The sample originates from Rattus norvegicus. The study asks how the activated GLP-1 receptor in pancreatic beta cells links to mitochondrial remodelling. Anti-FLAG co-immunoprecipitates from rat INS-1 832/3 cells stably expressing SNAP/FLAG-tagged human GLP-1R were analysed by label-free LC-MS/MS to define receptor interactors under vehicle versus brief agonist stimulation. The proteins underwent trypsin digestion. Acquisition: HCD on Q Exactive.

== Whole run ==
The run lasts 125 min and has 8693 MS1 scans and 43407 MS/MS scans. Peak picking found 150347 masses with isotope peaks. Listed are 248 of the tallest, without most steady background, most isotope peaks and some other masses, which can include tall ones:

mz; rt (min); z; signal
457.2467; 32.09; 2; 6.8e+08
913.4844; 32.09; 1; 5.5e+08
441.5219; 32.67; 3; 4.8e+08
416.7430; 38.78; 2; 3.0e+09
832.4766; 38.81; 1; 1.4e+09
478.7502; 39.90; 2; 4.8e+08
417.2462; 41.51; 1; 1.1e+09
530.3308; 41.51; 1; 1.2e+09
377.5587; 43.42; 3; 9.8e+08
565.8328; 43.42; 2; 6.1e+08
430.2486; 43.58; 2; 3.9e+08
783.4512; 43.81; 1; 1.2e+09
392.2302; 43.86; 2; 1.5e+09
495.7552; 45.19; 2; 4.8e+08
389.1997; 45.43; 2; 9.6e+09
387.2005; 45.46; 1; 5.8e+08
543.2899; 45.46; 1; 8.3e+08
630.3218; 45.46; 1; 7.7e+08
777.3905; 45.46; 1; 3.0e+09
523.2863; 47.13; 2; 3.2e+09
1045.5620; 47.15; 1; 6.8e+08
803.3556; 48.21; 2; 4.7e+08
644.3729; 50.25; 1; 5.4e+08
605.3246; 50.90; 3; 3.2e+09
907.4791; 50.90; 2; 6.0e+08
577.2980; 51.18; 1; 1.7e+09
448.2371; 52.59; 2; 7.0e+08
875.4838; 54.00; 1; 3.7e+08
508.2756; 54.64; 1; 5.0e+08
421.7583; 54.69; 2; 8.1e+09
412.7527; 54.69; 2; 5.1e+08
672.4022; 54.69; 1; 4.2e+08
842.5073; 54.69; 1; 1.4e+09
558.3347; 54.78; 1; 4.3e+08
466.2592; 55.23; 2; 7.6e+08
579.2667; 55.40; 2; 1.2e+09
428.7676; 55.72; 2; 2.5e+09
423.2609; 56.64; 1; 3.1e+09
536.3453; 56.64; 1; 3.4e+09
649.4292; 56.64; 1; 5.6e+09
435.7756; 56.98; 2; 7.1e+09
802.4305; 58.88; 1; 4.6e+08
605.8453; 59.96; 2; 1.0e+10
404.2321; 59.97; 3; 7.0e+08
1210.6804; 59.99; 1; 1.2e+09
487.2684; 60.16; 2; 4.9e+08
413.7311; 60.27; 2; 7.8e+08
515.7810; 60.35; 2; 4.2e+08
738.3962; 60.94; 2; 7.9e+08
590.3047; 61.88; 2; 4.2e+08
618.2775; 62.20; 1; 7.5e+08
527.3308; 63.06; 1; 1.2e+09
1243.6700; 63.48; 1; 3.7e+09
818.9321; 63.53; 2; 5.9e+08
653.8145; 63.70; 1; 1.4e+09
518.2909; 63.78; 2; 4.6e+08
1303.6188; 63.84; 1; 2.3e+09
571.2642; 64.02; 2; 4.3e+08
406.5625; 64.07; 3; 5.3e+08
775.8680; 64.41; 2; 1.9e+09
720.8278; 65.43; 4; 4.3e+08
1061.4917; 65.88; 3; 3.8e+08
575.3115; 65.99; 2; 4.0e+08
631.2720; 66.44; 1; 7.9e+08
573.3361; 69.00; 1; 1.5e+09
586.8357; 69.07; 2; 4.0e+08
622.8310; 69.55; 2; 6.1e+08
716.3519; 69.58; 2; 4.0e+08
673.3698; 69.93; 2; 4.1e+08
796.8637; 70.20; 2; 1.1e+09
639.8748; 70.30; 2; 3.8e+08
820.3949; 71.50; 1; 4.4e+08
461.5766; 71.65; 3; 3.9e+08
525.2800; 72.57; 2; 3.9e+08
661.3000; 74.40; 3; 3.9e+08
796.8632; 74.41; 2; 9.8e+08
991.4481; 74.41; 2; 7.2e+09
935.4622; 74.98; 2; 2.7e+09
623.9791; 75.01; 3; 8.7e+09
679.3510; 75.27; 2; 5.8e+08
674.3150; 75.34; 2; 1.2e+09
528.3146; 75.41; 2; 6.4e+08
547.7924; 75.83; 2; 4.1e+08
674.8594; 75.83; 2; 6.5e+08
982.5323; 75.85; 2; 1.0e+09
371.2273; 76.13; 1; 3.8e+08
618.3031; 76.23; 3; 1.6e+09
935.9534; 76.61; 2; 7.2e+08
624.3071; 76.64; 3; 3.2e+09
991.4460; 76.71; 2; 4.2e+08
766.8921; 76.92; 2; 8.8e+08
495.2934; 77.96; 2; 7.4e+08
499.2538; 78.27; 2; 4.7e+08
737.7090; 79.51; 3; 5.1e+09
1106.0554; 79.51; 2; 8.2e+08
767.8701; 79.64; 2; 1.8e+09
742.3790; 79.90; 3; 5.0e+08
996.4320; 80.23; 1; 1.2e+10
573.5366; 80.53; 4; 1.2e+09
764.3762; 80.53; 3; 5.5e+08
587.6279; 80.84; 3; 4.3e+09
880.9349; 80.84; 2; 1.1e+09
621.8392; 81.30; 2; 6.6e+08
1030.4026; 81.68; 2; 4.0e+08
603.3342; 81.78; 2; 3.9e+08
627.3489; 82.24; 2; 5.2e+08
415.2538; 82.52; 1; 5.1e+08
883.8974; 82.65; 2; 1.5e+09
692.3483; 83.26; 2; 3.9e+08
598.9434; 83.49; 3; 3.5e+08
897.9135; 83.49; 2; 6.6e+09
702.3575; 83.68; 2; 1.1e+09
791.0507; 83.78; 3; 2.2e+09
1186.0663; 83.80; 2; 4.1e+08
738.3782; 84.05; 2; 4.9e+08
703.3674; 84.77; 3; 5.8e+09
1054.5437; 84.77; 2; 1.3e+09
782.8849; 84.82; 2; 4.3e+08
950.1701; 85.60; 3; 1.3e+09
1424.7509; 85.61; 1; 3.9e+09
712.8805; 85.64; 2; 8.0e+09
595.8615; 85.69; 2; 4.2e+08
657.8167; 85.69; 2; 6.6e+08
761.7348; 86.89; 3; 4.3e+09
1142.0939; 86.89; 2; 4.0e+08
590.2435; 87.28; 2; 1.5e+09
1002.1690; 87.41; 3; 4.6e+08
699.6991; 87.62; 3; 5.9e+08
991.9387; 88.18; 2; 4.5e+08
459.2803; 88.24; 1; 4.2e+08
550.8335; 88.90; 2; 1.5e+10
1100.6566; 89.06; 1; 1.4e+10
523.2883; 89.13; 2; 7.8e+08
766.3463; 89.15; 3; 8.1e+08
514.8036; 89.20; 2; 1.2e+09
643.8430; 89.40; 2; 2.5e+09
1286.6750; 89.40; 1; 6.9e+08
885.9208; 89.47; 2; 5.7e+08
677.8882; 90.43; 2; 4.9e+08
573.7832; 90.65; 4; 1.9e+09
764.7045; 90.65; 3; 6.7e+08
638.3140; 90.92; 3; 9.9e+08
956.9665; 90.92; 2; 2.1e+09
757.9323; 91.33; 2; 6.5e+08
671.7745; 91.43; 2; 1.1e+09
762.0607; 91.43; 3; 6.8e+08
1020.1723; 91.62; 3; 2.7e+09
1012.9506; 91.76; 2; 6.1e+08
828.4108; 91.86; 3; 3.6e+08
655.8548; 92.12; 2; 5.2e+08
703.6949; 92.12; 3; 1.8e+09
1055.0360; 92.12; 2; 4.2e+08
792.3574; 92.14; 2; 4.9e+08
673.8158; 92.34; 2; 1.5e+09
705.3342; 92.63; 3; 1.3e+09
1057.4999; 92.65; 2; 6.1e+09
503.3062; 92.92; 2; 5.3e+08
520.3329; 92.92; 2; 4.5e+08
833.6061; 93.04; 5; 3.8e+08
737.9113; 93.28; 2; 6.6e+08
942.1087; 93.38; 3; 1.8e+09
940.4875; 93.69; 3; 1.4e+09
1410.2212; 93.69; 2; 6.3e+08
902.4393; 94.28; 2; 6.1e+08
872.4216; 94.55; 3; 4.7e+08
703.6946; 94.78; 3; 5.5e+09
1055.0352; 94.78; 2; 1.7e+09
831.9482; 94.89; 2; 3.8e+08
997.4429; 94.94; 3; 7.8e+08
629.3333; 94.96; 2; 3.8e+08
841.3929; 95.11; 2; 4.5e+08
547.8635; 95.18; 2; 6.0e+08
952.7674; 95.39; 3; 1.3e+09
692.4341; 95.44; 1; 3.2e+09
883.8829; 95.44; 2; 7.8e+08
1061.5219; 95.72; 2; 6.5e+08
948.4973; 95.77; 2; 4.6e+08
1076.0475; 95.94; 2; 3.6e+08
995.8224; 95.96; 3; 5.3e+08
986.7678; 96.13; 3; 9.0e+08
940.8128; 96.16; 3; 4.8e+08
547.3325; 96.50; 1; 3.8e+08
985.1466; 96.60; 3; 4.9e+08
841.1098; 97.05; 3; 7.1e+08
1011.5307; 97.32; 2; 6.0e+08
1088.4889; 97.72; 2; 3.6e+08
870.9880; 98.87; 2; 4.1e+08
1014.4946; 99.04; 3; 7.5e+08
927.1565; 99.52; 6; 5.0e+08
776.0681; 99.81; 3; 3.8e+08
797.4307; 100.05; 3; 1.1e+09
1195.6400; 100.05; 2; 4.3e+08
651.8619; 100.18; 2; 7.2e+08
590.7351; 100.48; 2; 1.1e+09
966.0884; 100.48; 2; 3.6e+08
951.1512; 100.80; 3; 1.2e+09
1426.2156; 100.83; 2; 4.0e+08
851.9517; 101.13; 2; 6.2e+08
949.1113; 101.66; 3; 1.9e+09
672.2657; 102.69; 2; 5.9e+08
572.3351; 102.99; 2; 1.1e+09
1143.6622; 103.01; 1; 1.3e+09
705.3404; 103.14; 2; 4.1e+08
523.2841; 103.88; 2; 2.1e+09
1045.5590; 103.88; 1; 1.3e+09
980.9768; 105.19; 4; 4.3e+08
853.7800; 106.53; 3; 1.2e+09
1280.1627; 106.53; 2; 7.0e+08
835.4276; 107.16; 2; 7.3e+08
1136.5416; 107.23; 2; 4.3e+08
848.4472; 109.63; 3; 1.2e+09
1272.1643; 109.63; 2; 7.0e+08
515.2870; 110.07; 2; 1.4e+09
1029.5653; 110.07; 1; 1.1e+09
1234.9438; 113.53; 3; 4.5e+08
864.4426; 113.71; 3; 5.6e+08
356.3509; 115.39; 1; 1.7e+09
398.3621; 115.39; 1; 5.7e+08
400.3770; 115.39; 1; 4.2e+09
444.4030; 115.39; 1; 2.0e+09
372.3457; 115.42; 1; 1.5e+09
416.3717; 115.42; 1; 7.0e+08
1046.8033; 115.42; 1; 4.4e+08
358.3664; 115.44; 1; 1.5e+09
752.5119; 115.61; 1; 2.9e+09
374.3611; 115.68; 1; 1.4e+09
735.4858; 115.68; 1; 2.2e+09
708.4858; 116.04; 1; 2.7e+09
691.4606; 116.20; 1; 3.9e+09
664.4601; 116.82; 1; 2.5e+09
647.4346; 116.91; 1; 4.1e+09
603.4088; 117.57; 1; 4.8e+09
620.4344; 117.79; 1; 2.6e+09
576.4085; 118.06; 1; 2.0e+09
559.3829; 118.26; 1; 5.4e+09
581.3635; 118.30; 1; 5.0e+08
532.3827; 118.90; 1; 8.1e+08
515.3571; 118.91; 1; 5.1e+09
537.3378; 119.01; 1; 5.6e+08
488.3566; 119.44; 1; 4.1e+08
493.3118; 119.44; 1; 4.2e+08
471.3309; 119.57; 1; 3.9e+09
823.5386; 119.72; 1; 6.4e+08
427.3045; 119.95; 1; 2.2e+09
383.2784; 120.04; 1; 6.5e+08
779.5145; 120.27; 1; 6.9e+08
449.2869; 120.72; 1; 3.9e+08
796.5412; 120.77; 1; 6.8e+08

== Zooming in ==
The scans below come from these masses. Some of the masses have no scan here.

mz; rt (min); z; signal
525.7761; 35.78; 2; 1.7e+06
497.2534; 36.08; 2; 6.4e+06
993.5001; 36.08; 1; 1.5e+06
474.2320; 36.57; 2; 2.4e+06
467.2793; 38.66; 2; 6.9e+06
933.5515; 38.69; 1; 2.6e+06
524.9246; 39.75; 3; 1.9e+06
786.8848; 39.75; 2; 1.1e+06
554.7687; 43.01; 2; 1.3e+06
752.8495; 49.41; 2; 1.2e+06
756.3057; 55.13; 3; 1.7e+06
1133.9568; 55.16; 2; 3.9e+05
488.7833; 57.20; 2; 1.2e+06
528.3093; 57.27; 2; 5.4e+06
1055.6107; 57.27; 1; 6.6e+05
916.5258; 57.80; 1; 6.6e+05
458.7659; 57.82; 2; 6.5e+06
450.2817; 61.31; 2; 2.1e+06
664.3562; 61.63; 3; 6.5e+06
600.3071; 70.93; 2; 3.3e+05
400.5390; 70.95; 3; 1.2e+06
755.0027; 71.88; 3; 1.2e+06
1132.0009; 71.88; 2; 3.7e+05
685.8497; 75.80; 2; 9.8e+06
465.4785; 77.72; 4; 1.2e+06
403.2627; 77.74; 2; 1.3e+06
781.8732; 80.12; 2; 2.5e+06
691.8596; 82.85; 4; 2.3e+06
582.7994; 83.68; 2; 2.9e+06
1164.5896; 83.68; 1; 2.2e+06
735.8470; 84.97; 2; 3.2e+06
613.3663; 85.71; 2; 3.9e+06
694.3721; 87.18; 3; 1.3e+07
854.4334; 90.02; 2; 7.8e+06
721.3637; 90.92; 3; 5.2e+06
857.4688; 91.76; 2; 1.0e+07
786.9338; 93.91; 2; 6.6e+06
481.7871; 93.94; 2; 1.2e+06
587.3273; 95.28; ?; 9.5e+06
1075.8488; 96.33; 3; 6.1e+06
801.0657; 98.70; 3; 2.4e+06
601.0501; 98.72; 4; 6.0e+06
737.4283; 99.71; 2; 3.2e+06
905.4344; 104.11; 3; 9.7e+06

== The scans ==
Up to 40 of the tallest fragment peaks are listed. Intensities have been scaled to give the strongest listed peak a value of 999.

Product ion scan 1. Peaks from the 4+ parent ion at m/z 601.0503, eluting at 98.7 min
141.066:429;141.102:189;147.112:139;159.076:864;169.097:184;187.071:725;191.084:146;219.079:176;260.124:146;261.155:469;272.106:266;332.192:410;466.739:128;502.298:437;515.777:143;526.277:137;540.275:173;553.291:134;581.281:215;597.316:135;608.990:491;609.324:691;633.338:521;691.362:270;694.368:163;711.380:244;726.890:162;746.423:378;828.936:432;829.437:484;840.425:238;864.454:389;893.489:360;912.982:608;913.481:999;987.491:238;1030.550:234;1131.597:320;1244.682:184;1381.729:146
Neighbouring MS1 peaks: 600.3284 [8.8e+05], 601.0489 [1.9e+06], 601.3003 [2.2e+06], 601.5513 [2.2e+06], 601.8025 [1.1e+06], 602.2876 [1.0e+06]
Call: GEMSATPAGFAHLTHFLMGLAGGK
Confidence in the match: 0.99
Explained peaks: 147.112 = y1; 261.155 = y3; 332.192 = y4; 502.298 = y6; 633.338 = y7; 746.423 = y8; 893.489 = y9; 1030.550 = y10; 515.777 = y10^2+; 1131.597 = y11; 1244.682 = y12; 1381.729 = y13; 726.890 = y14^2+; 828.936 = y16^2+; 864.454 = y17^2+; 912.982 = y18^2+; 608.990 = y18^3+; 187.071 = b2; 159.076 = a2; 141.102 = int(PA-28); 169.097 = int(PA); 191.084 = int(MS-28); 219.079 = int(MS); 260.124 = int(SAT); 581.281 = int(PAGFAH); 609.324 = y18^3+ iso1; 829.437 = y16^2+ iso1; 913.481 = y18^2+ iso1

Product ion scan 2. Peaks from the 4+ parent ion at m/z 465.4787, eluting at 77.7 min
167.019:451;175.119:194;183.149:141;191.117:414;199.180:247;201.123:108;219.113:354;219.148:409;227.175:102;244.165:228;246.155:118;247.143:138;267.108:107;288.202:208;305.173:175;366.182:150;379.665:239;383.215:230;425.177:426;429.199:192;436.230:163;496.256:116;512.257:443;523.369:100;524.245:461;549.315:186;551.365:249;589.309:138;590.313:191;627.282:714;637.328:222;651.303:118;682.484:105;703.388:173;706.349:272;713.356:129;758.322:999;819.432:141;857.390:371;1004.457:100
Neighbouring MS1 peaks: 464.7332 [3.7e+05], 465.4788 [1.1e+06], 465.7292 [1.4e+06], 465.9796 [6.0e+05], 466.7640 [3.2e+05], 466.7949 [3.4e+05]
Call: GTHEVIFAFVMDEHAR
Confidence in the match: 0.99
Explained peaks: 175.119 = y1; 246.155 = y2; 383.215 = y3; 512.257 = y4; 627.282 = y5; 758.322 = y6; 379.665 = y6^2+; 857.390 = y7; 429.199 = y7^2+; 1004.457 = y8; 425.177 = b4; 524.245 = b5; 637.328 = b6; 191.117 = int(FA-28); 219.113 = int(FA); 219.148 = int(FV-28); 247.143 = int(FV); 267.108 = int(HE); 366.182 = int(FAF)

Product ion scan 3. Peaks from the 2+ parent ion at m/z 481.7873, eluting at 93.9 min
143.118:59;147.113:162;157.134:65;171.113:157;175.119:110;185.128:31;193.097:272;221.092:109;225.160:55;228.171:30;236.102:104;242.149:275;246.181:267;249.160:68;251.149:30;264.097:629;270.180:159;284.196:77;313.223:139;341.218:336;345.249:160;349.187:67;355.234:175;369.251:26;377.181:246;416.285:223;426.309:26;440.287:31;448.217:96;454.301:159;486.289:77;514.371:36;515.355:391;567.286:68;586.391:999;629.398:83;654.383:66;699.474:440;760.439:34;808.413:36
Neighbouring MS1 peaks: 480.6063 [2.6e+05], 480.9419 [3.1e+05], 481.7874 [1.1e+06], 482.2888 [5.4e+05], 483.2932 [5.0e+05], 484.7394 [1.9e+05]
Call: (+43.01)-GYLAVAVVK
Confidence in the match: 0.85
Explained peaks: 147.113 = y1; 246.181 = y2; 345.249 = y3; 416.285 = y4; 515.355 = y5; 586.391 = y6; 699.474 = y7; 264.097 = b2; 377.181 = b3; 448.217 = b4; 228.171 = y2-18; 236.102 = a2; 349.187 = a3; 143.118 = int(AV-28); 157.134 = int(LA-28); 171.113 = int(AV); 185.128 = int(LA); 242.149 = int(AVA); 270.180 = int(VAV); 284.196 = int(LAV); 341.218 = int(AVAV); 355.234 = int(LAVA); 369.251 = int(VAVV)

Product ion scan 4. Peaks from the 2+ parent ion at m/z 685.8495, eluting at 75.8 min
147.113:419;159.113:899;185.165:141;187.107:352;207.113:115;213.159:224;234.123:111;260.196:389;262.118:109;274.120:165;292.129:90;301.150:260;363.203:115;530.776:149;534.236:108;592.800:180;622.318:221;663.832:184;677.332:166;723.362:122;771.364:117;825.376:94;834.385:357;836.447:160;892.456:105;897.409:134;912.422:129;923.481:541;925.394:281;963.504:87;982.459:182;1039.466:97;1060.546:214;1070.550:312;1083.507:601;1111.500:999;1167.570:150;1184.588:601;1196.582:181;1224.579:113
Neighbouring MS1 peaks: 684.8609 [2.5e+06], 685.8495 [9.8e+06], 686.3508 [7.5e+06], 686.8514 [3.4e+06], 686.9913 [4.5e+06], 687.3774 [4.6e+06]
Call: SVNFSLTPNEIK plus a sodium ion in place of a proton (+21.982 Da), site not determined
Confidence in the match: 0.90
Explained peaks: 147.113 = y1; 260.196 = y2; 622.318 = y5; 723.362 = y6; 836.447 = y7; 923.481 = y8; 1070.550 = y9; 1184.588 = y10; 592.800 = y10^2+; 187.107 = b2; 301.150 = b3; 1111.500 = b10; 1224.579 = b11; 1167.570 = y10-17; 159.113 = a2; 1083.507 = a10; 1196.582 = a11; 677.332 = prec-17^2+; 234.123 = int(NF-28); 262.118 = int(NF)

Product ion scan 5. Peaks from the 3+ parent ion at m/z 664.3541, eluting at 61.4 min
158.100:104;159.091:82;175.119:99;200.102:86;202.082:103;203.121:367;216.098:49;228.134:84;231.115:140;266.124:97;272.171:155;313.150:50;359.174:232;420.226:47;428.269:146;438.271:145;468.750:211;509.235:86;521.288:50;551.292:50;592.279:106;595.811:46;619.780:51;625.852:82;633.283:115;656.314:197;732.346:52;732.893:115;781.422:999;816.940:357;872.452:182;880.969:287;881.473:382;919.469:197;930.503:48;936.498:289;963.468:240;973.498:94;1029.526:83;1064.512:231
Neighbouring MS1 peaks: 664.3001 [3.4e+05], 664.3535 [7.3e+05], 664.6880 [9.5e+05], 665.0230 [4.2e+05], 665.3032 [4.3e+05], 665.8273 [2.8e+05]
Call: MVQAPSQSLLPPAQDRPR
Confidence in the match: 0.99
Explained peaks: 175.119 = y1; 272.171 = y2; 428.269 = y3; 420.226 = y7^2+; 936.498 = y8; 468.750 = y8^2+; 732.893 = y13^2+; 781.422 = y14^2+; 816.940 = y15^2+; 880.969 = y16^2+; 930.503 = y17^2+; 231.115 = b2; 359.174 = b3; 919.469 = y8-17; 872.452 = y16-17^2+; 203.121 = a2; 200.102 = int(QA); 216.098 = int(SQ); 228.134 = int(VQ); 313.150 = int(PSQ); 509.235 = int(PPAQD); 881.473 = y16^2+ iso1

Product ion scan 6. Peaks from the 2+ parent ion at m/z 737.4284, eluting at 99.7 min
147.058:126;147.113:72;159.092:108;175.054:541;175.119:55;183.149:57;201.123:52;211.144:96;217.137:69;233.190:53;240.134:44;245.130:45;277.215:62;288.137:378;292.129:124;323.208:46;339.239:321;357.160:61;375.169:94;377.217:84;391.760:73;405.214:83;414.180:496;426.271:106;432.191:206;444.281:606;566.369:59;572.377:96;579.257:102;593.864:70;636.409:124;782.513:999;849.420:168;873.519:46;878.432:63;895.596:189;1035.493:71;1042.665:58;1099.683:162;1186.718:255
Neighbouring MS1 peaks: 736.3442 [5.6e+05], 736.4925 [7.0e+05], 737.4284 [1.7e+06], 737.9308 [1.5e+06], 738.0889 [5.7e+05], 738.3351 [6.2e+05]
Call: (+43.01)-MLSGFIPLKPTVK
Confidence in the match: 0.90
Explained peaks: 147.113 = y1; 444.281 = y4; 572.377 = y5; 782.513 = y7; 391.760 = y7^2+; 895.596 = y8; 1042.665 = y9; 1099.683 = y10; 1186.718 = y11; 593.864 = y11^2+; 175.054 = b1; 288.137 = b2; 375.169 = b3; 432.191 = b4; 579.257 = b5; 426.271 = y4-18; 357.160 = b3-18; 414.180 = b4-18; 147.058 = a1; 183.149 = int(IP-28); 201.123 = int(LS); 211.144 = int(IP); 292.129 = int(SGF); 339.239 = int(PLK); 405.214 = int(LSGF); 636.409 = int(PLKPTV)

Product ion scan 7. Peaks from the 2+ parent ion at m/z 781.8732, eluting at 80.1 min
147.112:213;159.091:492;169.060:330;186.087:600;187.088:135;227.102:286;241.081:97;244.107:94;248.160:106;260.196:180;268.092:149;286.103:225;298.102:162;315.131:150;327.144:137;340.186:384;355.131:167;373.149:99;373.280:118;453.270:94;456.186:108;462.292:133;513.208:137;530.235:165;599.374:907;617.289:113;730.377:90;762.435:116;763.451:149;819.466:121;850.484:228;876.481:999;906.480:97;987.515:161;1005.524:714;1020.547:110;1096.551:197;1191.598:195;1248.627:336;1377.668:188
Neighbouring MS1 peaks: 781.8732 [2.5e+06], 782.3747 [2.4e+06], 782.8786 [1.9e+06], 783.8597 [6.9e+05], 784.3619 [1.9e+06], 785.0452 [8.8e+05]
Call: GQEGWEGGYPEIIK
Confidence in the match: 0.90
Explained peaks: 147.112 = y1; 260.196 = y2; 373.280 = y3; 599.374 = y5; 762.435 = y6; 819.466 = y7; 876.481 = y8; 1005.524 = y9; 1191.598 = y10; 1248.627 = y11; 1377.668 = y12; 186.087 = b2; 315.131 = b3; 987.515 = y9-18; 169.060 = b2-17; 298.102 = b3-17; 227.102 = int(PE); 244.107 = int(GW); 340.186 = int(PEI); 373.149 = int(EGW); 453.270 = int(PEII); 159.091 = imm. W

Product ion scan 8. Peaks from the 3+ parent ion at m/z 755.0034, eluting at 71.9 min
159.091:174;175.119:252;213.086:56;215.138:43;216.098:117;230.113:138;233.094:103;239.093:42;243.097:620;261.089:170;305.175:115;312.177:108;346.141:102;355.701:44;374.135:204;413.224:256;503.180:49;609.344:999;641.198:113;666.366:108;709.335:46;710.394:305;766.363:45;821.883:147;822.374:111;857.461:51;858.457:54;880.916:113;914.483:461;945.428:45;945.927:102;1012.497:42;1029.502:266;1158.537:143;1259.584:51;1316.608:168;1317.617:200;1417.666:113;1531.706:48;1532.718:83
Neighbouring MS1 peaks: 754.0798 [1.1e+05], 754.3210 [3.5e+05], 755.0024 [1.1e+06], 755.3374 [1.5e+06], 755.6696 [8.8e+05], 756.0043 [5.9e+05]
Call: (+42.01)-AEMETQNTGTEDGFTPVTHR
Confidence in the match: 0.99
Explained peaks: 175.119 = y1; 312.177 = y2; 413.224 = y3; 609.344 = y5; 305.175 = y5^2+; 710.394 = y6; 355.701 = y6^2+; 857.461 = y7; 914.483 = y8; 1029.502 = y9; 1158.537 = y10; 1259.584 = y11; 1316.608 = y12; 1417.666 = y13; 709.335 = y13^2+; 1531.706 = y14; 766.363 = y14^2+; 880.916 = y16^2+; 945.428 = y17^2+; 243.097 = b2; 374.135 = b3; 503.180 = b4; 1012.497 = y9-17; 821.883 = y15-17^2+; 346.141 = a3; 216.098 = int(NT); 230.113 = int(TQ); 233.094 = int(EM-28); 261.089 = int(EM); 858.457 = y7 iso1; 1317.617 = y12 iso1; 1532.718 = y14 iso1

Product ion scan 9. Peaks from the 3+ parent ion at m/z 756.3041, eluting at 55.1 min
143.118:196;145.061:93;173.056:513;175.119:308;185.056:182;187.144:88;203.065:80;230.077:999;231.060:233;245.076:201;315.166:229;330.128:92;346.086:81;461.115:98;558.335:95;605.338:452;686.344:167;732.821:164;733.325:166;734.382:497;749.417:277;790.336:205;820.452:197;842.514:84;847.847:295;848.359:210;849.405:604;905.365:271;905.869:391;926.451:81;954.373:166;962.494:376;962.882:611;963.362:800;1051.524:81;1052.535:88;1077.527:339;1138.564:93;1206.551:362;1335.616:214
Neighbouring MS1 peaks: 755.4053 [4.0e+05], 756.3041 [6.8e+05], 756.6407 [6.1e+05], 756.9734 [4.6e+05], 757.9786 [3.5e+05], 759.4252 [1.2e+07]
Call: DGGLDDDDEEEDLDEGSGTKR
Confidence in the match: 0.99
Explained peaks: 175.119 = y1; 605.338 = y6; 734.382 = y7; 849.405 = y8; 962.494 = y9; 1077.527 = y10; 1206.551 = y11; 1335.616 = y12; 732.821 = y13^2+; 790.336 = y14^2+; 847.847 = y15^2+; 905.365 = y16^2+; 962.882 = y17^2+; 173.056 = b2; 230.077 = b3; 954.373 = y17-17^2+; 145.061 = a2; 203.065 = int(DD-28); 231.060 = int(DD); 245.076 = int(DE); 346.086 = int(DDD); 461.115 = int(DDDD); 733.325 = y13^2+ iso1; 905.869 = y16^2+ iso1

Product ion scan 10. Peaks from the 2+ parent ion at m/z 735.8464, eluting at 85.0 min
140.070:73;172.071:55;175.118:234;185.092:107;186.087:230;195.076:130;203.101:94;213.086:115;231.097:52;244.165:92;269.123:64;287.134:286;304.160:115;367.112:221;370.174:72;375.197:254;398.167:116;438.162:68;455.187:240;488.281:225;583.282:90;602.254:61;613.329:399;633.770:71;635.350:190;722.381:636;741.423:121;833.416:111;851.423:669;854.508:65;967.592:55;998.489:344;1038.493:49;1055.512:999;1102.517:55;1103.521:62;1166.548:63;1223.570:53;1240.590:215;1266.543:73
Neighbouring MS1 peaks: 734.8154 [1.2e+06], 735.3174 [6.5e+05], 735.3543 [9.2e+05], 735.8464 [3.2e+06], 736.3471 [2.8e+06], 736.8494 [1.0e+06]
Call: ETGQGFESFLAER
Confidence in the match: 0.99
Explained peaks: 175.118 = y1; 304.160 = y2; 375.197 = y3; 488.281 = y4; 635.350 = y5; 722.381 = y6; 851.423 = y7; 998.489 = y8; 1055.512 = y9; 1240.590 = y11; 231.097 = b2; 287.134 = y2-17; 833.416 = y7-18; 1038.493 = y9-17; 1166.548 = y10-17; 583.282 = y10-18^2+; 1223.570 = y11-17; 213.086 = b2-18; 398.167 = b4-18; 455.187 = b5-18; 602.254 = b6-18; 203.101 = a2; 186.087 = int(GQ)

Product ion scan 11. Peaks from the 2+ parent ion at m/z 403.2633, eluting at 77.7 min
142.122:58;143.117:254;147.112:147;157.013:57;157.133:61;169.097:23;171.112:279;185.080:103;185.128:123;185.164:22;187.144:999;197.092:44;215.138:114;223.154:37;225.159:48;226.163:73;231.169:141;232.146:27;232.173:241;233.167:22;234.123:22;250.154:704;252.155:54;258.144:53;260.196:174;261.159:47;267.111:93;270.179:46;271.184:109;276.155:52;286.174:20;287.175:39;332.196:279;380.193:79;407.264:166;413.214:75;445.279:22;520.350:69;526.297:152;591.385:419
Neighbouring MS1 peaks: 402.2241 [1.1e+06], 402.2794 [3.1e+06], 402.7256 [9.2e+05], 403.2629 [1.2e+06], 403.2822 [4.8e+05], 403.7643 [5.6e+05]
Call: TIAIFLK
Confidence in the match: 0.98
Explained peaks: 147.112 = y1; 260.196 = y2; 407.264 = y3; 520.350 = y4; 591.385 = y5; 215.138 = b2; 286.174 = b3; 187.144 = a2; 332.196 = int(AIF); 445.279 = int(IAIF)

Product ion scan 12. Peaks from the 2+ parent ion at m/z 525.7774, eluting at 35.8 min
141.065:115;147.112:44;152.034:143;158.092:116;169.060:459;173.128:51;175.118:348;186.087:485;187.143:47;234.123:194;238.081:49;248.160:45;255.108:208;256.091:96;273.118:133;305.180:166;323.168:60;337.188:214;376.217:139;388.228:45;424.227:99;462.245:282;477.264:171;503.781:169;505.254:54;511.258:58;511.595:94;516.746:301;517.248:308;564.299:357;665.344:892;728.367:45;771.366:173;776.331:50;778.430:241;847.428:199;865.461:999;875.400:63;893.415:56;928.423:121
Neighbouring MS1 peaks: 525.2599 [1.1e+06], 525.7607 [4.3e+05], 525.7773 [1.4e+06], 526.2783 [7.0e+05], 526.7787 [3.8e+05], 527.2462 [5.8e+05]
Call: GQSLTSTAGTK
Confidence in the match: 0.99
Explained peaks: 147.112 = y1; 248.160 = y2; 305.180 = y3; 376.217 = y4; 477.264 = y5; 564.299 = y6; 665.344 = y7; 778.430 = y8; 865.461 = y9; 186.087 = b2; 273.118 = b3; 424.227 = y9-18^2+; 169.060 = b2-17; 255.108 = b3-18; 256.091 = b3-17; 158.092 = a2

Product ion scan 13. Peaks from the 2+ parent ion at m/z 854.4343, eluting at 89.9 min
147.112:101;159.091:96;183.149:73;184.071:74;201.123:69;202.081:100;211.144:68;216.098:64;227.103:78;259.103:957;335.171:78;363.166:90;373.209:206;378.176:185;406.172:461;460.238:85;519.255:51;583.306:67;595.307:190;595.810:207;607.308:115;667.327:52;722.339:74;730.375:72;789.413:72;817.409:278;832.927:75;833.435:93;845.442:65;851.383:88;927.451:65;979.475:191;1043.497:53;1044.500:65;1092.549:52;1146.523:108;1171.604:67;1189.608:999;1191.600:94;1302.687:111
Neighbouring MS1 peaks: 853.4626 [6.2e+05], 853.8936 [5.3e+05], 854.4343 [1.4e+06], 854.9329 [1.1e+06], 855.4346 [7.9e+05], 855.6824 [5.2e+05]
Call: (+43.01)-SAGFIPIKEDFSPEK
Confidence in the match: 0.90
Explained peaks: 147.112 = y1; 373.209 = y3; 460.238 = y4; 607.308 = y5; 722.339 = y6; 851.383 = y7; 979.475 = y8; 1092.549 = y9; 1189.608 = y10; 595.307 = y10^2+; 1302.687 = y11; 789.413 = y14^2+; 202.081 = b2; 259.103 = b3; 406.172 = b4; 519.255 = b5; 1171.604 = y10-18; 184.071 = b2-18; 378.176 = a4; 183.149 = int(IP-28); 211.144 = int(IP); 227.103 = int(PE); 583.306 = int(PIKED); 730.375 = int(PIKEDF); 595.810 = y10^2+ iso1

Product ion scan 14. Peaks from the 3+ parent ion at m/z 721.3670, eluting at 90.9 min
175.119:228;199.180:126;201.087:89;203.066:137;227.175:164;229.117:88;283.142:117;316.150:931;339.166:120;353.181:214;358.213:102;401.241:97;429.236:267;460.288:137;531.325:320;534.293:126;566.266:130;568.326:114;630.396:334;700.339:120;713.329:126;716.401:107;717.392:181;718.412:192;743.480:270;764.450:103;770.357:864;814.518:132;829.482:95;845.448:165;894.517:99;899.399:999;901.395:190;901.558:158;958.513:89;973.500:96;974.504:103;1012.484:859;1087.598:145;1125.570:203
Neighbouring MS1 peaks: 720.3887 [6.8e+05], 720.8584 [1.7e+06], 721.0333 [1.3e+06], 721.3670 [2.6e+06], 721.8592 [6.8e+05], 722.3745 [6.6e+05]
Call: GHTQYLASSEDASALVAALTR at M+1
Confidence in the match: 0.90
Explained peaks: 175.119 = y1; 460.288 = y4; 531.325 = y5; 630.396 = y6; 743.480 = y7; 814.518 = y8; 901.558 = y9; 1087.598 = y11; 700.339 = b6

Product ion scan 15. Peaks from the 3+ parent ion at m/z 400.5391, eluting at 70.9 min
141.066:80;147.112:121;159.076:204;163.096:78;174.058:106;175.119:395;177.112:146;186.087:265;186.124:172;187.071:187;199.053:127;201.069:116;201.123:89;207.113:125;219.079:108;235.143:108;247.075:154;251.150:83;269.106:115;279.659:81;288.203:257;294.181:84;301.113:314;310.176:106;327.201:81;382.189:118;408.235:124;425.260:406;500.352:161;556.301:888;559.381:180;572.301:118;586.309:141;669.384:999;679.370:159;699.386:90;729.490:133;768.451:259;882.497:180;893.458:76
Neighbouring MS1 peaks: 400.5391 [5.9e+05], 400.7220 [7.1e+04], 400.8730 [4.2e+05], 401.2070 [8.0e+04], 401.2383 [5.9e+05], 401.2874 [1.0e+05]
Call: MDANVLMHLR
Confidence in the match: 0.99
Explained peaks: 175.119 = y1; 288.203 = y2; 425.260 = y3; 556.301 = y4; 669.384 = y5; 768.451 = y6; 882.497 = y7; 247.075 = b2; 408.235 = y3-17; 219.079 = a2; 159.076 = int(DA-28); 186.087 = int(AN); 187.071 = int(DA); 251.150 = int(HL); 269.106 = int(MH); 301.113 = int(DAN); 327.201 = int(NVL); 382.189 = int(LMH)

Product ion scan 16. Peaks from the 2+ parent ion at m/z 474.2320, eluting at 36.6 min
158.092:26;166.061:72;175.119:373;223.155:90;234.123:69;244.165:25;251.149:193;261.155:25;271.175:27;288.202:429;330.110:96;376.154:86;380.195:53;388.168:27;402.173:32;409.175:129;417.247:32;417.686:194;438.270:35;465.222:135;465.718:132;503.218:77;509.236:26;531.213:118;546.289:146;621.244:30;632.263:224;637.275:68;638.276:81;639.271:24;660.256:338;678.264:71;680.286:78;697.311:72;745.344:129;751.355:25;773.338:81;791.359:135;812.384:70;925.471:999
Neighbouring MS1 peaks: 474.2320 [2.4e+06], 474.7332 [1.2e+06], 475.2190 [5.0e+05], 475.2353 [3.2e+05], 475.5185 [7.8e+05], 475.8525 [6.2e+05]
Call: LHEEELR + a sodium ion in place of a proton (+21.982 Da) (site open)
Confidence in the match: 0.70
Other contenders: IHEEEIR + a sodium ion in place of a proton (+21.982 Da) (site open) [0.20]
These differ only by I and L, which have the same mass.
Explained peaks, assuming the first: 175.119 = y1; 288.202 = y2; 417.247 = y3; 546.289 = y4; 697.311 = y5; 417.686 = y6^2+; 251.149 = b2; 402.173 = b3; 531.213 = b4; 660.256 = b5; 773.338 = b6; 158.092 = y1-17; 271.175 = y2-17; 680.286 = y5-17; 409.175 = y6-17^2+; 223.155 = a2; 503.218 = a4; 632.263 = a5; 745.344 = a6; 465.222 = prec-18^2+; 465.718 = prec-17^2+

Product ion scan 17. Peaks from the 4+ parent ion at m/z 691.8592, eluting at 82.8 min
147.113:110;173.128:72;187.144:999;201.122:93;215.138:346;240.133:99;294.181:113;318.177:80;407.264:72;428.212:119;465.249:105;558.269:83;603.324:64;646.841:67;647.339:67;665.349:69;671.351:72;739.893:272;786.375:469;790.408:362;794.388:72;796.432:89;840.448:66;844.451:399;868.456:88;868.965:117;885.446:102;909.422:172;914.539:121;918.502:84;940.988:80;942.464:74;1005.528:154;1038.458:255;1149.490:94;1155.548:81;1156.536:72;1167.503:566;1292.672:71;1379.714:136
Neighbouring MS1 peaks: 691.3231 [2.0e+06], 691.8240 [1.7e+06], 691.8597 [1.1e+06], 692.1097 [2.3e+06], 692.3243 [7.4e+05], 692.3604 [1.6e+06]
Call: KQWDLDVGSGSLVSSSLSKPEVFGNK
Confidence in the match: 0.99
Explained peaks: 147.113 = y1; 318.177 = y3; 465.249 = y4; 790.408 = y7; 918.502 = y8; 1005.528 = y9; 603.324 = y11^2+; 1292.672 = y12; 646.841 = y12^2+; 1379.714 = y13; 739.893 = y14^2+; 796.432 = y15^2+; 868.456 = y17^2+; 558.269 = b4; 671.351 = b5; 786.375 = b6; 885.446 = b7; 942.464 = b8; 240.133 = b2-17; 1155.548 = b11-18; 1156.536 = b11-17; 173.128 = int(SL-28); 201.122 = int(SL); 647.339 = y12^2+ iso1; 868.965 = y17^2+ iso1
Likely also present: TLEEDEEELFK, 2+, precursor 691.33. Ions: 215.138 = b2; 294.181 = y2; 407.264 = y3; 665.349 = y5; 794.388 = y6; 909.422 = y7; 1038.458 = y8; 1167.503 = y9

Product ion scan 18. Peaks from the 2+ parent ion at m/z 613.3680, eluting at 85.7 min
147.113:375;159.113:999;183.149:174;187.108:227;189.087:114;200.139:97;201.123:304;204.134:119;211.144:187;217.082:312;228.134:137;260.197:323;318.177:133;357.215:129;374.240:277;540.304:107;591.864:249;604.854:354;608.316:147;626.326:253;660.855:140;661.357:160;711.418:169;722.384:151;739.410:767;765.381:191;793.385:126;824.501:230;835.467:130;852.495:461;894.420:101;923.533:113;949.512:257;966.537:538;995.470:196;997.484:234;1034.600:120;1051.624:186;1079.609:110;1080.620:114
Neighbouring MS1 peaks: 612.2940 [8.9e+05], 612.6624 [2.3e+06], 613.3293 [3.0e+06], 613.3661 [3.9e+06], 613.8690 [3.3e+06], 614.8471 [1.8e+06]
Call: (+43.01)-REPLSLINLK
Confidence in the match: 0.70
Explained peaks: 147.113 = y1; 260.197 = y2; 374.240 = y3; 626.326 = b5; 739.410 = b6; 852.495 = b7; 966.537 = b8; 357.215 = y3-17; 608.316 = b5-18; 722.384 = b6-17; 835.467 = b7-17; 949.512 = b8-17; 711.418 = a6; 824.501 = a7; 604.854 = prec-17^2+; 183.149 = int(PL-28); 200.139 = int(IN-28); 201.123 = int(LS); 211.144 = int(PL); 228.134 = int(IN)

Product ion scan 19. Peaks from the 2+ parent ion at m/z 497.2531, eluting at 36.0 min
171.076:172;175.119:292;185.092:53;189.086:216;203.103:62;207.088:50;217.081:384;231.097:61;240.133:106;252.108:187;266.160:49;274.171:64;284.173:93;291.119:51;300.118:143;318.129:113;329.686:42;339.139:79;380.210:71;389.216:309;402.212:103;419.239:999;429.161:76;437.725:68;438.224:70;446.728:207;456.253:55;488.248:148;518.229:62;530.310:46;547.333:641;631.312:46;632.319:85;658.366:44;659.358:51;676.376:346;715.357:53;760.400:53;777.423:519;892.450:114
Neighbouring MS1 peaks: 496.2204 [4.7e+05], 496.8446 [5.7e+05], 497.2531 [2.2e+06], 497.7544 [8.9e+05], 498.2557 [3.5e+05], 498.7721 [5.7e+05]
Call: TDTEKPFR
Confidence in the match: 0.99
Explained peaks: 175.119 = y1; 419.239 = y3; 547.333 = y4; 274.171 = y4^2+; 676.376 = y5; 777.423 = y6; 389.216 = y6^2+; 892.450 = y7; 446.728 = y7^2+; 217.081 = b2; 318.129 = b3; 402.212 = y3-17; 530.310 = y4-17; 658.366 = y5-18; 329.686 = y5-18^2+; 760.400 = y6-17; 380.210 = y6-18^2+; 437.725 = y7-18^2+; 300.118 = b3-18; 429.161 = b4-18; 189.086 = a2; 488.248 = prec-18^2+; 203.103 = int(TE-28); 231.097 = int(TE); 438.224 = y7-18^2+ iso1

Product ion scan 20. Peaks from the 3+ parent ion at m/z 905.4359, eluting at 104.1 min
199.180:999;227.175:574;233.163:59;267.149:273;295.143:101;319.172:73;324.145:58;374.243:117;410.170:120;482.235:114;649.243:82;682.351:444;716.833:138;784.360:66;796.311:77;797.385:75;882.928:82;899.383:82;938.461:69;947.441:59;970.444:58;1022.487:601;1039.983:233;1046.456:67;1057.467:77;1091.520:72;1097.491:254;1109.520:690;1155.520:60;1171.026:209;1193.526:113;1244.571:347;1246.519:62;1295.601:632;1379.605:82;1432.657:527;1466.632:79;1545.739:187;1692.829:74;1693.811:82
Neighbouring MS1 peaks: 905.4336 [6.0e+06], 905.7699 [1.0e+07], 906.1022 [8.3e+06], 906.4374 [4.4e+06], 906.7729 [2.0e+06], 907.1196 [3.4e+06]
Call: LIFFDGEEAFLHWSPQDSLYGSR
Confidence in the match: 0.99
Explained peaks: 319.172 = y3; 482.235 = y4; 682.351 = y6; 797.385 = y7; 1109.520 = y10; 1295.601 = y11; 1432.657 = y12; 716.833 = y12^2+; 1545.739 = y13; 1039.983 = y18^2+; 1097.491 = y19^2+; 1171.026 = y20^2+; 1244.571 = y21^2+; 227.175 = b2; 374.243 = b3; 1022.487 = b9; 199.180 = a2; 267.149 = int(FF-28); 295.143 = int(FF); 324.145 = int(HW); 410.170 = int(FFD)

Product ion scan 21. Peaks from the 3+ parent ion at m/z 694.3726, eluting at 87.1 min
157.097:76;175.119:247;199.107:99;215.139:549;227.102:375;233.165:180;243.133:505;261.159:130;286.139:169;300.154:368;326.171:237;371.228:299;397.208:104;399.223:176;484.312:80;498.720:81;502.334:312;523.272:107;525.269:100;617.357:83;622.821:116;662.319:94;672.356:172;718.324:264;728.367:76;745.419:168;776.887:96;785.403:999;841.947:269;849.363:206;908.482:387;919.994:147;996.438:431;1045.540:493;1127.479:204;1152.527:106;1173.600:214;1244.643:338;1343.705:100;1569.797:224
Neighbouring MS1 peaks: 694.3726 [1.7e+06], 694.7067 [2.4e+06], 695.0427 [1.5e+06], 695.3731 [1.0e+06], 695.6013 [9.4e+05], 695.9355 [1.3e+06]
Call: LEGVLPEVAQHYQDTLIR
Confidence in the match: 0.99
Explained peaks: 175.119 = y1; 502.334 = y4; 617.357 = y5; 745.419 = y6; 908.482 = y7; 1045.540 = y8; 523.272 = y8^2+; 1173.600 = y9; 1244.643 = y10; 622.821 = y10^2+; 1343.705 = y11; 672.356 = y11^2+; 1569.797 = y13; 785.403 = y13^2+; 841.947 = y14^2+; 919.994 = y16^2+; 243.133 = b2; 300.154 = b3; 399.223 = b4; 728.367 = y12-17^2+; 776.887 = y13-17^2+; 215.139 = a2; 371.228 = a4; 157.097 = int(GV); 199.107 = int(PE-28); 227.102 = int(PE); 286.139 = int(EGV); 326.171 = int(PEV); 397.208 = int(PEVA); 525.269 = int(PEVAQ); 662.319 = int(PEVAQH)

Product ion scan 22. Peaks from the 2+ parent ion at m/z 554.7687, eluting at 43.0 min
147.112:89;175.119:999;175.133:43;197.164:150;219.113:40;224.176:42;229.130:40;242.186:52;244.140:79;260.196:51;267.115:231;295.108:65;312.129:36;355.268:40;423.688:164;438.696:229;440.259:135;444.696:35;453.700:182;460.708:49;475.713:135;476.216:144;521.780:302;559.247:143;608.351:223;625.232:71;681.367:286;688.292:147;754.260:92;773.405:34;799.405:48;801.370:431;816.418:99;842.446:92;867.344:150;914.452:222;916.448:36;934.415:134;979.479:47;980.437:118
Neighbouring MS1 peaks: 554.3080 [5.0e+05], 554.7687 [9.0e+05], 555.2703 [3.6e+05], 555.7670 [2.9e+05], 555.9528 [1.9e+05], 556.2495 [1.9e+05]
Call: KLLEGEEC(+31.99)R
Confidence in the match: 0.90
Explained peaks: 175.119 = y1; 625.232 = y5; 754.260 = y6; 867.344 = y7; 980.437 = y8; 242.186 = b2; 355.268 = b3; 799.405 = b7; 934.415 = b8; 224.176 = b2-18

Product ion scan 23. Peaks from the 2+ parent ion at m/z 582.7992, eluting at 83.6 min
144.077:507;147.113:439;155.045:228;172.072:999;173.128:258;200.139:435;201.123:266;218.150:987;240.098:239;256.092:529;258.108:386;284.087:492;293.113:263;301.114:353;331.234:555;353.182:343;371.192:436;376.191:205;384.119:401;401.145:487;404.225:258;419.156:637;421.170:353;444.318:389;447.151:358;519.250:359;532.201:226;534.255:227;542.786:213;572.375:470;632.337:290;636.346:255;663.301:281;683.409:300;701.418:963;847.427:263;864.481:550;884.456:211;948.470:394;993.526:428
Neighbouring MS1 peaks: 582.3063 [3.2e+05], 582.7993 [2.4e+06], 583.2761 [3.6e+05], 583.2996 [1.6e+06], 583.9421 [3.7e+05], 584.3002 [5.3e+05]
Call: (+43.01)-QEYEQLIAK
Confidence in the match: 0.85
Explained peaks: 147.113 = y1; 218.150 = y2; 331.234 = y3; 444.318 = y4; 572.375 = y5; 701.418 = y6; 864.481 = y7; 993.526 = y8; 172.072 = b1; 301.114 = b2; 200.139 = y2-18; 201.123 = y2-17; 683.409 = y6-18; 284.087 = b2-17; 447.151 = b3-17; 144.077 = a1; 240.098 = int(EQ-18); 258.108 = int(EQ); 293.113 = int(EY); 353.182 = int(EQL-18); 371.192 = int(EQL); 421.170 = int(YEQ); 534.255 = int(YEQL)

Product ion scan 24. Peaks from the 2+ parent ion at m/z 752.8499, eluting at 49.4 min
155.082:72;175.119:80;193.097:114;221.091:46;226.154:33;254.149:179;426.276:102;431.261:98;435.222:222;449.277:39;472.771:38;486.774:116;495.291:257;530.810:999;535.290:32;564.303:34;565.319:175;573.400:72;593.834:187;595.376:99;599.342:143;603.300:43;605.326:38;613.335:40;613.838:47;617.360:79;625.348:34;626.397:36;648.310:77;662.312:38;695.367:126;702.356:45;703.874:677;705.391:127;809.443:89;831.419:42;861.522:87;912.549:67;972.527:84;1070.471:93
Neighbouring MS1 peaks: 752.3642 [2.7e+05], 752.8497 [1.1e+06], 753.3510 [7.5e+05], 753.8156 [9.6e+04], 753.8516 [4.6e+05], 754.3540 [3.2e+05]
Call: no confident match

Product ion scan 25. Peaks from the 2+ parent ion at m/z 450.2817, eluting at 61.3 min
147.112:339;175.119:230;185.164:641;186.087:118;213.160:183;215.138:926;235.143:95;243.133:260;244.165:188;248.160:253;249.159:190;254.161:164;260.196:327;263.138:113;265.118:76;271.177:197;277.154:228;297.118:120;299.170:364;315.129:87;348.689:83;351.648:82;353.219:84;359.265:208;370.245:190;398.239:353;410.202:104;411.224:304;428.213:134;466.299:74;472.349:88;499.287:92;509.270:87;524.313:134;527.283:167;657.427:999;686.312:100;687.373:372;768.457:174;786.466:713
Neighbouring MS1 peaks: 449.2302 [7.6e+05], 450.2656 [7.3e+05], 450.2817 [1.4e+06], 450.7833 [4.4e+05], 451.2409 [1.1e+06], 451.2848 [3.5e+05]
Call: IEGGALVLK
Confidence in the match: 0.99
Explained peaks: 147.112 = y1; 260.196 = y2; 359.265 = y3; 472.349 = y4; 657.427 = y7; 786.466 = y8; 243.133 = b2; 428.213 = b5; 768.457 = y8-18; 410.202 = b5-18; 215.138 = a2; 185.164 = int(LV-28); 186.087 = int(GGA); 213.160 = int(LV); 299.170 = int(GGAL); 315.129 = int(EGGA)

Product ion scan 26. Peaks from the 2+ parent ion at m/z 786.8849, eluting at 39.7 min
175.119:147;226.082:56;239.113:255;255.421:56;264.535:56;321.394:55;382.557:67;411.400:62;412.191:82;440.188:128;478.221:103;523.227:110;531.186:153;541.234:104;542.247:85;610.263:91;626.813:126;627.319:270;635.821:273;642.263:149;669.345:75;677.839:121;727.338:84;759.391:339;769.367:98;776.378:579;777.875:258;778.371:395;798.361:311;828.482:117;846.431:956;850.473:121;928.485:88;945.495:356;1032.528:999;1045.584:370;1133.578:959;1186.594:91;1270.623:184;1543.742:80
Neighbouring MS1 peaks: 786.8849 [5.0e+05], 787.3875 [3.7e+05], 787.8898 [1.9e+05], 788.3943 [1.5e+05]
Call: NSTHTSVSPAIESSR
Confidence in the match: 0.99
Explained peaks: 175.119 = y1; 478.221 = y4; 759.391 = y7; 846.431 = y8; 945.495 = y9; 1032.528 = y10; 1133.578 = y11; 1270.623 = y12; 635.821 = y12^2+; 440.188 = b4; 541.234 = b5; 727.338 = b7; 928.485 = y9-17; 626.813 = y12-18^2+; 627.319 = y12-17^2+; 677.839 = y13-17^2+; 523.227 = b5-18; 610.263 = b6-18; 412.191 = a4; 777.875 = prec-18^2+; 778.371 = prec-17^2+; 239.113 = int(TH)

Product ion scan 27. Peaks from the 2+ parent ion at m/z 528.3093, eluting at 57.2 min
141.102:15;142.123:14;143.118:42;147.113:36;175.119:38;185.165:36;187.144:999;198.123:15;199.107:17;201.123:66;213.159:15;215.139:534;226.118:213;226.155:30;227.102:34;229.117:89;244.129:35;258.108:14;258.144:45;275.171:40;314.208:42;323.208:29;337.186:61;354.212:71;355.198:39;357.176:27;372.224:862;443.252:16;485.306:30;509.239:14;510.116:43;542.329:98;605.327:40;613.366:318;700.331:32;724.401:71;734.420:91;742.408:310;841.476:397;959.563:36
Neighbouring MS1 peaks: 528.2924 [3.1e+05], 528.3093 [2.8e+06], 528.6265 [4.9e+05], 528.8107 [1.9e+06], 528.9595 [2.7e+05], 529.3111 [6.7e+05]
Call: TLVEAGLPQK
Confidence in the match: 0.99
Explained peaks: 147.113 = y1; 275.171 = y2; 372.224 = y3; 485.306 = y4; 542.329 = y5; 613.366 = y6; 742.408 = y7; 841.476 = y8; 215.139 = b2; 314.208 = b3; 443.252 = b4; 258.144 = y2-17; 354.212 = y3-18; 355.198 = y3-17; 724.401 = y7-18; 187.144 = a2; 185.165 = int(LV-28); 198.123 = int(PQ-28); 201.123 = int(VE-28); 213.159 = int(LV); 226.118 = int(PQ); 229.117 = int(VE); 258.108 = int(EAG); 357.176 = int(VEAG)

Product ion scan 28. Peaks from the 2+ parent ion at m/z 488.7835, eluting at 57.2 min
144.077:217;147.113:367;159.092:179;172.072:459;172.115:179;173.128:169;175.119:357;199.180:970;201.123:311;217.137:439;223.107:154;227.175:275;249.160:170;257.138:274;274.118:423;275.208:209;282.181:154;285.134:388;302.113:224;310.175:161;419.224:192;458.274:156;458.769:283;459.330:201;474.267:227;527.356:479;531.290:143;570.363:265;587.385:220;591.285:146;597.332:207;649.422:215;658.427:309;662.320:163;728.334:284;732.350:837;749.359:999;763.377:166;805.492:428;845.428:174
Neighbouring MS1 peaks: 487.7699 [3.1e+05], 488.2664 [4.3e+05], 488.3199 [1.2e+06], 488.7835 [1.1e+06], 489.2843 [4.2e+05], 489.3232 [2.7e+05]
Call: (+43.01)-QFAQALKK
Confidence in the match: 0.85
Explained peaks: 147.113 = y1; 275.208 = y2; 459.330 = y4; 587.385 = y5; 658.427 = y6; 805.492 = y7; 172.072 = b1; 570.363 = y5-17; 302.113 = b2-17; 144.077 = a1

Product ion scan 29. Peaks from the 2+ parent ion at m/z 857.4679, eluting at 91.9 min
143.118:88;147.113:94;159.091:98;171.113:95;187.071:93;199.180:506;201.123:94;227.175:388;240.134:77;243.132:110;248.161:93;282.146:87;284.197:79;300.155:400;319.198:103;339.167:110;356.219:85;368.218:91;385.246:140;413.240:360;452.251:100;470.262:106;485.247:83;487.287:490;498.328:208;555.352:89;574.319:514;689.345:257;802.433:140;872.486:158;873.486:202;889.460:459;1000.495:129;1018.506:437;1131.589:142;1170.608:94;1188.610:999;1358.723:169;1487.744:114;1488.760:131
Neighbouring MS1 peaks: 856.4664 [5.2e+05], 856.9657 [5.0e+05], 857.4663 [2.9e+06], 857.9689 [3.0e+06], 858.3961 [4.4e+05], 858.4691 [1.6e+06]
Call: LLEGIGLESLDSPAATK
Confidence in the match: 0.99
Explained peaks: 147.113 = y1; 248.161 = y2; 319.198 = y3; 487.287 = y5; 574.319 = y6; 689.345 = y7; 802.433 = y8; 889.460 = y9; 1018.506 = y10; 1131.589 = y11; 1188.610 = y12; 1358.723 = y14; 227.175 = b2; 356.219 = b3; 413.240 = b4; 470.262 = y5-17; 1000.495 = y10-18; 1170.608 = y12-18; 199.180 = a2; 385.246 = a4; 143.118 = int(GI-28); 171.113 = int(GI); 187.071 = int(EG); 201.123 = int(SL); 240.134 = int(PAA); 243.132 = int(LE); 282.146 = int(LEG-18); 284.197 = int(IGL); 300.155 = int(LEG)

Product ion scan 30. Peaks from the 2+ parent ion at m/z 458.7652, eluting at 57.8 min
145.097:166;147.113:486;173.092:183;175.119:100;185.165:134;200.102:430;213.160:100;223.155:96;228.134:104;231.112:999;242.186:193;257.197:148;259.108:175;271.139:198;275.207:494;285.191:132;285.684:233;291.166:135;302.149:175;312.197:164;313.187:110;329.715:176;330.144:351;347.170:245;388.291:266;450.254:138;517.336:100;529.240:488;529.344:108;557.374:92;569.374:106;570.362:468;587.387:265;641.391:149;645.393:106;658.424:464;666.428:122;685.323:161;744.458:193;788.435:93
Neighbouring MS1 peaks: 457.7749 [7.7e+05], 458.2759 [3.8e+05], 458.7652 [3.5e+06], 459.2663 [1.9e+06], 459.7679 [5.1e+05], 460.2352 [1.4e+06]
Relative to scan 28, this peptide measures about 60.04 Da lighter. The peaks in common include scan 28's y1, y2, y5 and y6.
Call: (-17.03)-QFAQALKK
Confidence in the match: 0.98
Explained peaks: 147.113 = y1; 275.207 = y2; 388.291 = y3; 587.387 = y5; 658.424 = y6; 329.715 = y6^2+; 259.108 = b2; 330.144 = b3; 529.240 = b5; 257.197 = y2-18; 570.362 = y5-17; 285.684 = y5-17^2+; 641.391 = y6-17; 231.112 = a2; 302.149 = a3; 450.254 = prec-17^2+; 200.102 = int(AQ); 242.186 = int(LK); 271.139 = int(AQA); 313.187 = int(QAL); 347.170 = int(FAQ)

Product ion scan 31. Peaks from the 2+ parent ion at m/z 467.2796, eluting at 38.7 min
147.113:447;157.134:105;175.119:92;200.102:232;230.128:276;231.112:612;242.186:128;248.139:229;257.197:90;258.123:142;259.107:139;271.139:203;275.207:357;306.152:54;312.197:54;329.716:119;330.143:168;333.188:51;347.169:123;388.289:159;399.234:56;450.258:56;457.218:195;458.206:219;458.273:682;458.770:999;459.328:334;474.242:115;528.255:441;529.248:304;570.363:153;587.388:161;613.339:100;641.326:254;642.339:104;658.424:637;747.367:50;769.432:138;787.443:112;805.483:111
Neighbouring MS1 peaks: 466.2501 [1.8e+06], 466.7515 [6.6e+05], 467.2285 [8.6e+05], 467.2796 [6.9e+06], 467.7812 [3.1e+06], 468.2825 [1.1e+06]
Compared with scan 30, this peptide measures about 17.03 Da heavier. The peaks in common include scan 30's y1, y2, y3, y5, y6 and y6^2+. Shifted by that mass: scan 30's b3 to 347.169.
Call: QFAQALKK
Confidence in the match: 0.99
Explained peaks: 147.113 = y1; 275.207 = y2; 388.289 = y3; 459.328 = y4; 587.388 = y5; 658.424 = y6; 329.716 = y6^2+; 805.483 = y7; 347.169 = b3; 787.443 = b7; 257.197 = y2-18; 570.363 = y5-17; 258.123 = b2-18; 259.107 = b2-17; 330.143 = b3-17; 457.218 = b4-18; 458.206 = b4-17; 528.255 = b5-18; 769.432 = b7-18; 248.139 = a2; 458.273 = prec-18^2+; 458.770 = prec-17^2+; 200.102 = int(AQ); 242.186 = int(LK); 271.139 = int(AQA)

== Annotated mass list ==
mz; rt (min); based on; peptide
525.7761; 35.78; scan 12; GQSLTSTAGTK
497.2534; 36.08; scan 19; TDTEKPFR
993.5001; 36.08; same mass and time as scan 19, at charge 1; TDTEKPFR
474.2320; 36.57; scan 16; LHEEELR + a sodium ion in place of a proton (+21.982 Da) (site open) (I or L uncertain)
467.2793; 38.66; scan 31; QFAQALKK
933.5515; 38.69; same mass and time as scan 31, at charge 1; QFAQALKK
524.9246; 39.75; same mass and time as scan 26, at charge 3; NSTHTSVSPAIESSR
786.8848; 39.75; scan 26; NSTHTSVSPAIESSR
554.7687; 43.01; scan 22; KLLEGEEC(+31.99)R
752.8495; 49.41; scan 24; not assigned
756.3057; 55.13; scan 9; DGGLDDDDEEEDLDEGSGTKR
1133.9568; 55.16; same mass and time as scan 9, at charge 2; DGGLDDDDEEEDLDEGSGTKR
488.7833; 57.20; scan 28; (+43.01)-QFAQALKK
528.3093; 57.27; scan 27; TLVEAGLPQK
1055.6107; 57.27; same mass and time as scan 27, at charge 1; TLVEAGLPQK
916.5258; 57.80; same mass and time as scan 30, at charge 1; (-17.03)-QFAQALKK
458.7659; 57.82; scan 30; (-17.03)-QFAQALKK
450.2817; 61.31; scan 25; IEGGALVLK
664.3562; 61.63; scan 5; MVQAPSQSLLPPAQDRPR
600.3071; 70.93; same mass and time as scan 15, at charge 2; MDANVLMHLR
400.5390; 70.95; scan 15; MDANVLMHLR
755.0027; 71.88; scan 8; (+42.01)-AEMETQNTGTEDGFTPVTHR
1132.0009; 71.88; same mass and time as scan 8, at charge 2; (+42.01)-AEMETQNTGTEDGFTPVTHR
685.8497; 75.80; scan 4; SVNFSLTPNEIK with a sodium ion in place of a proton (+21.982 Da); the site is not settled
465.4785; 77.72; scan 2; GTHEVIFAFVMDEHAR
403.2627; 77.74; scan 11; TIAIFLK
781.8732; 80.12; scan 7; GQEGWEGGYPEIIK
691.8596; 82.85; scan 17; KQWDLDVGSGSLVSSSLSKPEVFGNK
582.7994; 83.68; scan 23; (+43.01)-QEYEQLIAK
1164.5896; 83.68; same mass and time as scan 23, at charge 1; (+43.01)-QEYEQLIAK
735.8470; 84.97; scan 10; ETGQGFESFLAER
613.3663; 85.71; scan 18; (+43.01)-REPLSLINLK (uncertain)
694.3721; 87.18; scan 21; LEGVLPEVAQHYQDTLIR
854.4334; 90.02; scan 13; (+43.01)-SAGFIPIKEDFSPEK
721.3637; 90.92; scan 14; GHTQYLASSEDASALVAALTR at M+1
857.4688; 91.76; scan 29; LLEGIGLESLDSPAATK
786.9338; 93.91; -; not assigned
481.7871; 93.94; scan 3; (+43.01)-GYLAVAVVK
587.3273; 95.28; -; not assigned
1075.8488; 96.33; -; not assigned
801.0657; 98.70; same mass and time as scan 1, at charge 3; GEMSATPAGFAHLTHFLMGLAGGK
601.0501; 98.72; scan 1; GEMSATPAGFAHLTHFLMGLAGGK
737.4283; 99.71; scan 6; (+43.01)-MLSGFIPLKPTVK
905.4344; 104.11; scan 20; LIFFDGEEAFLHWSPQDSLYGSR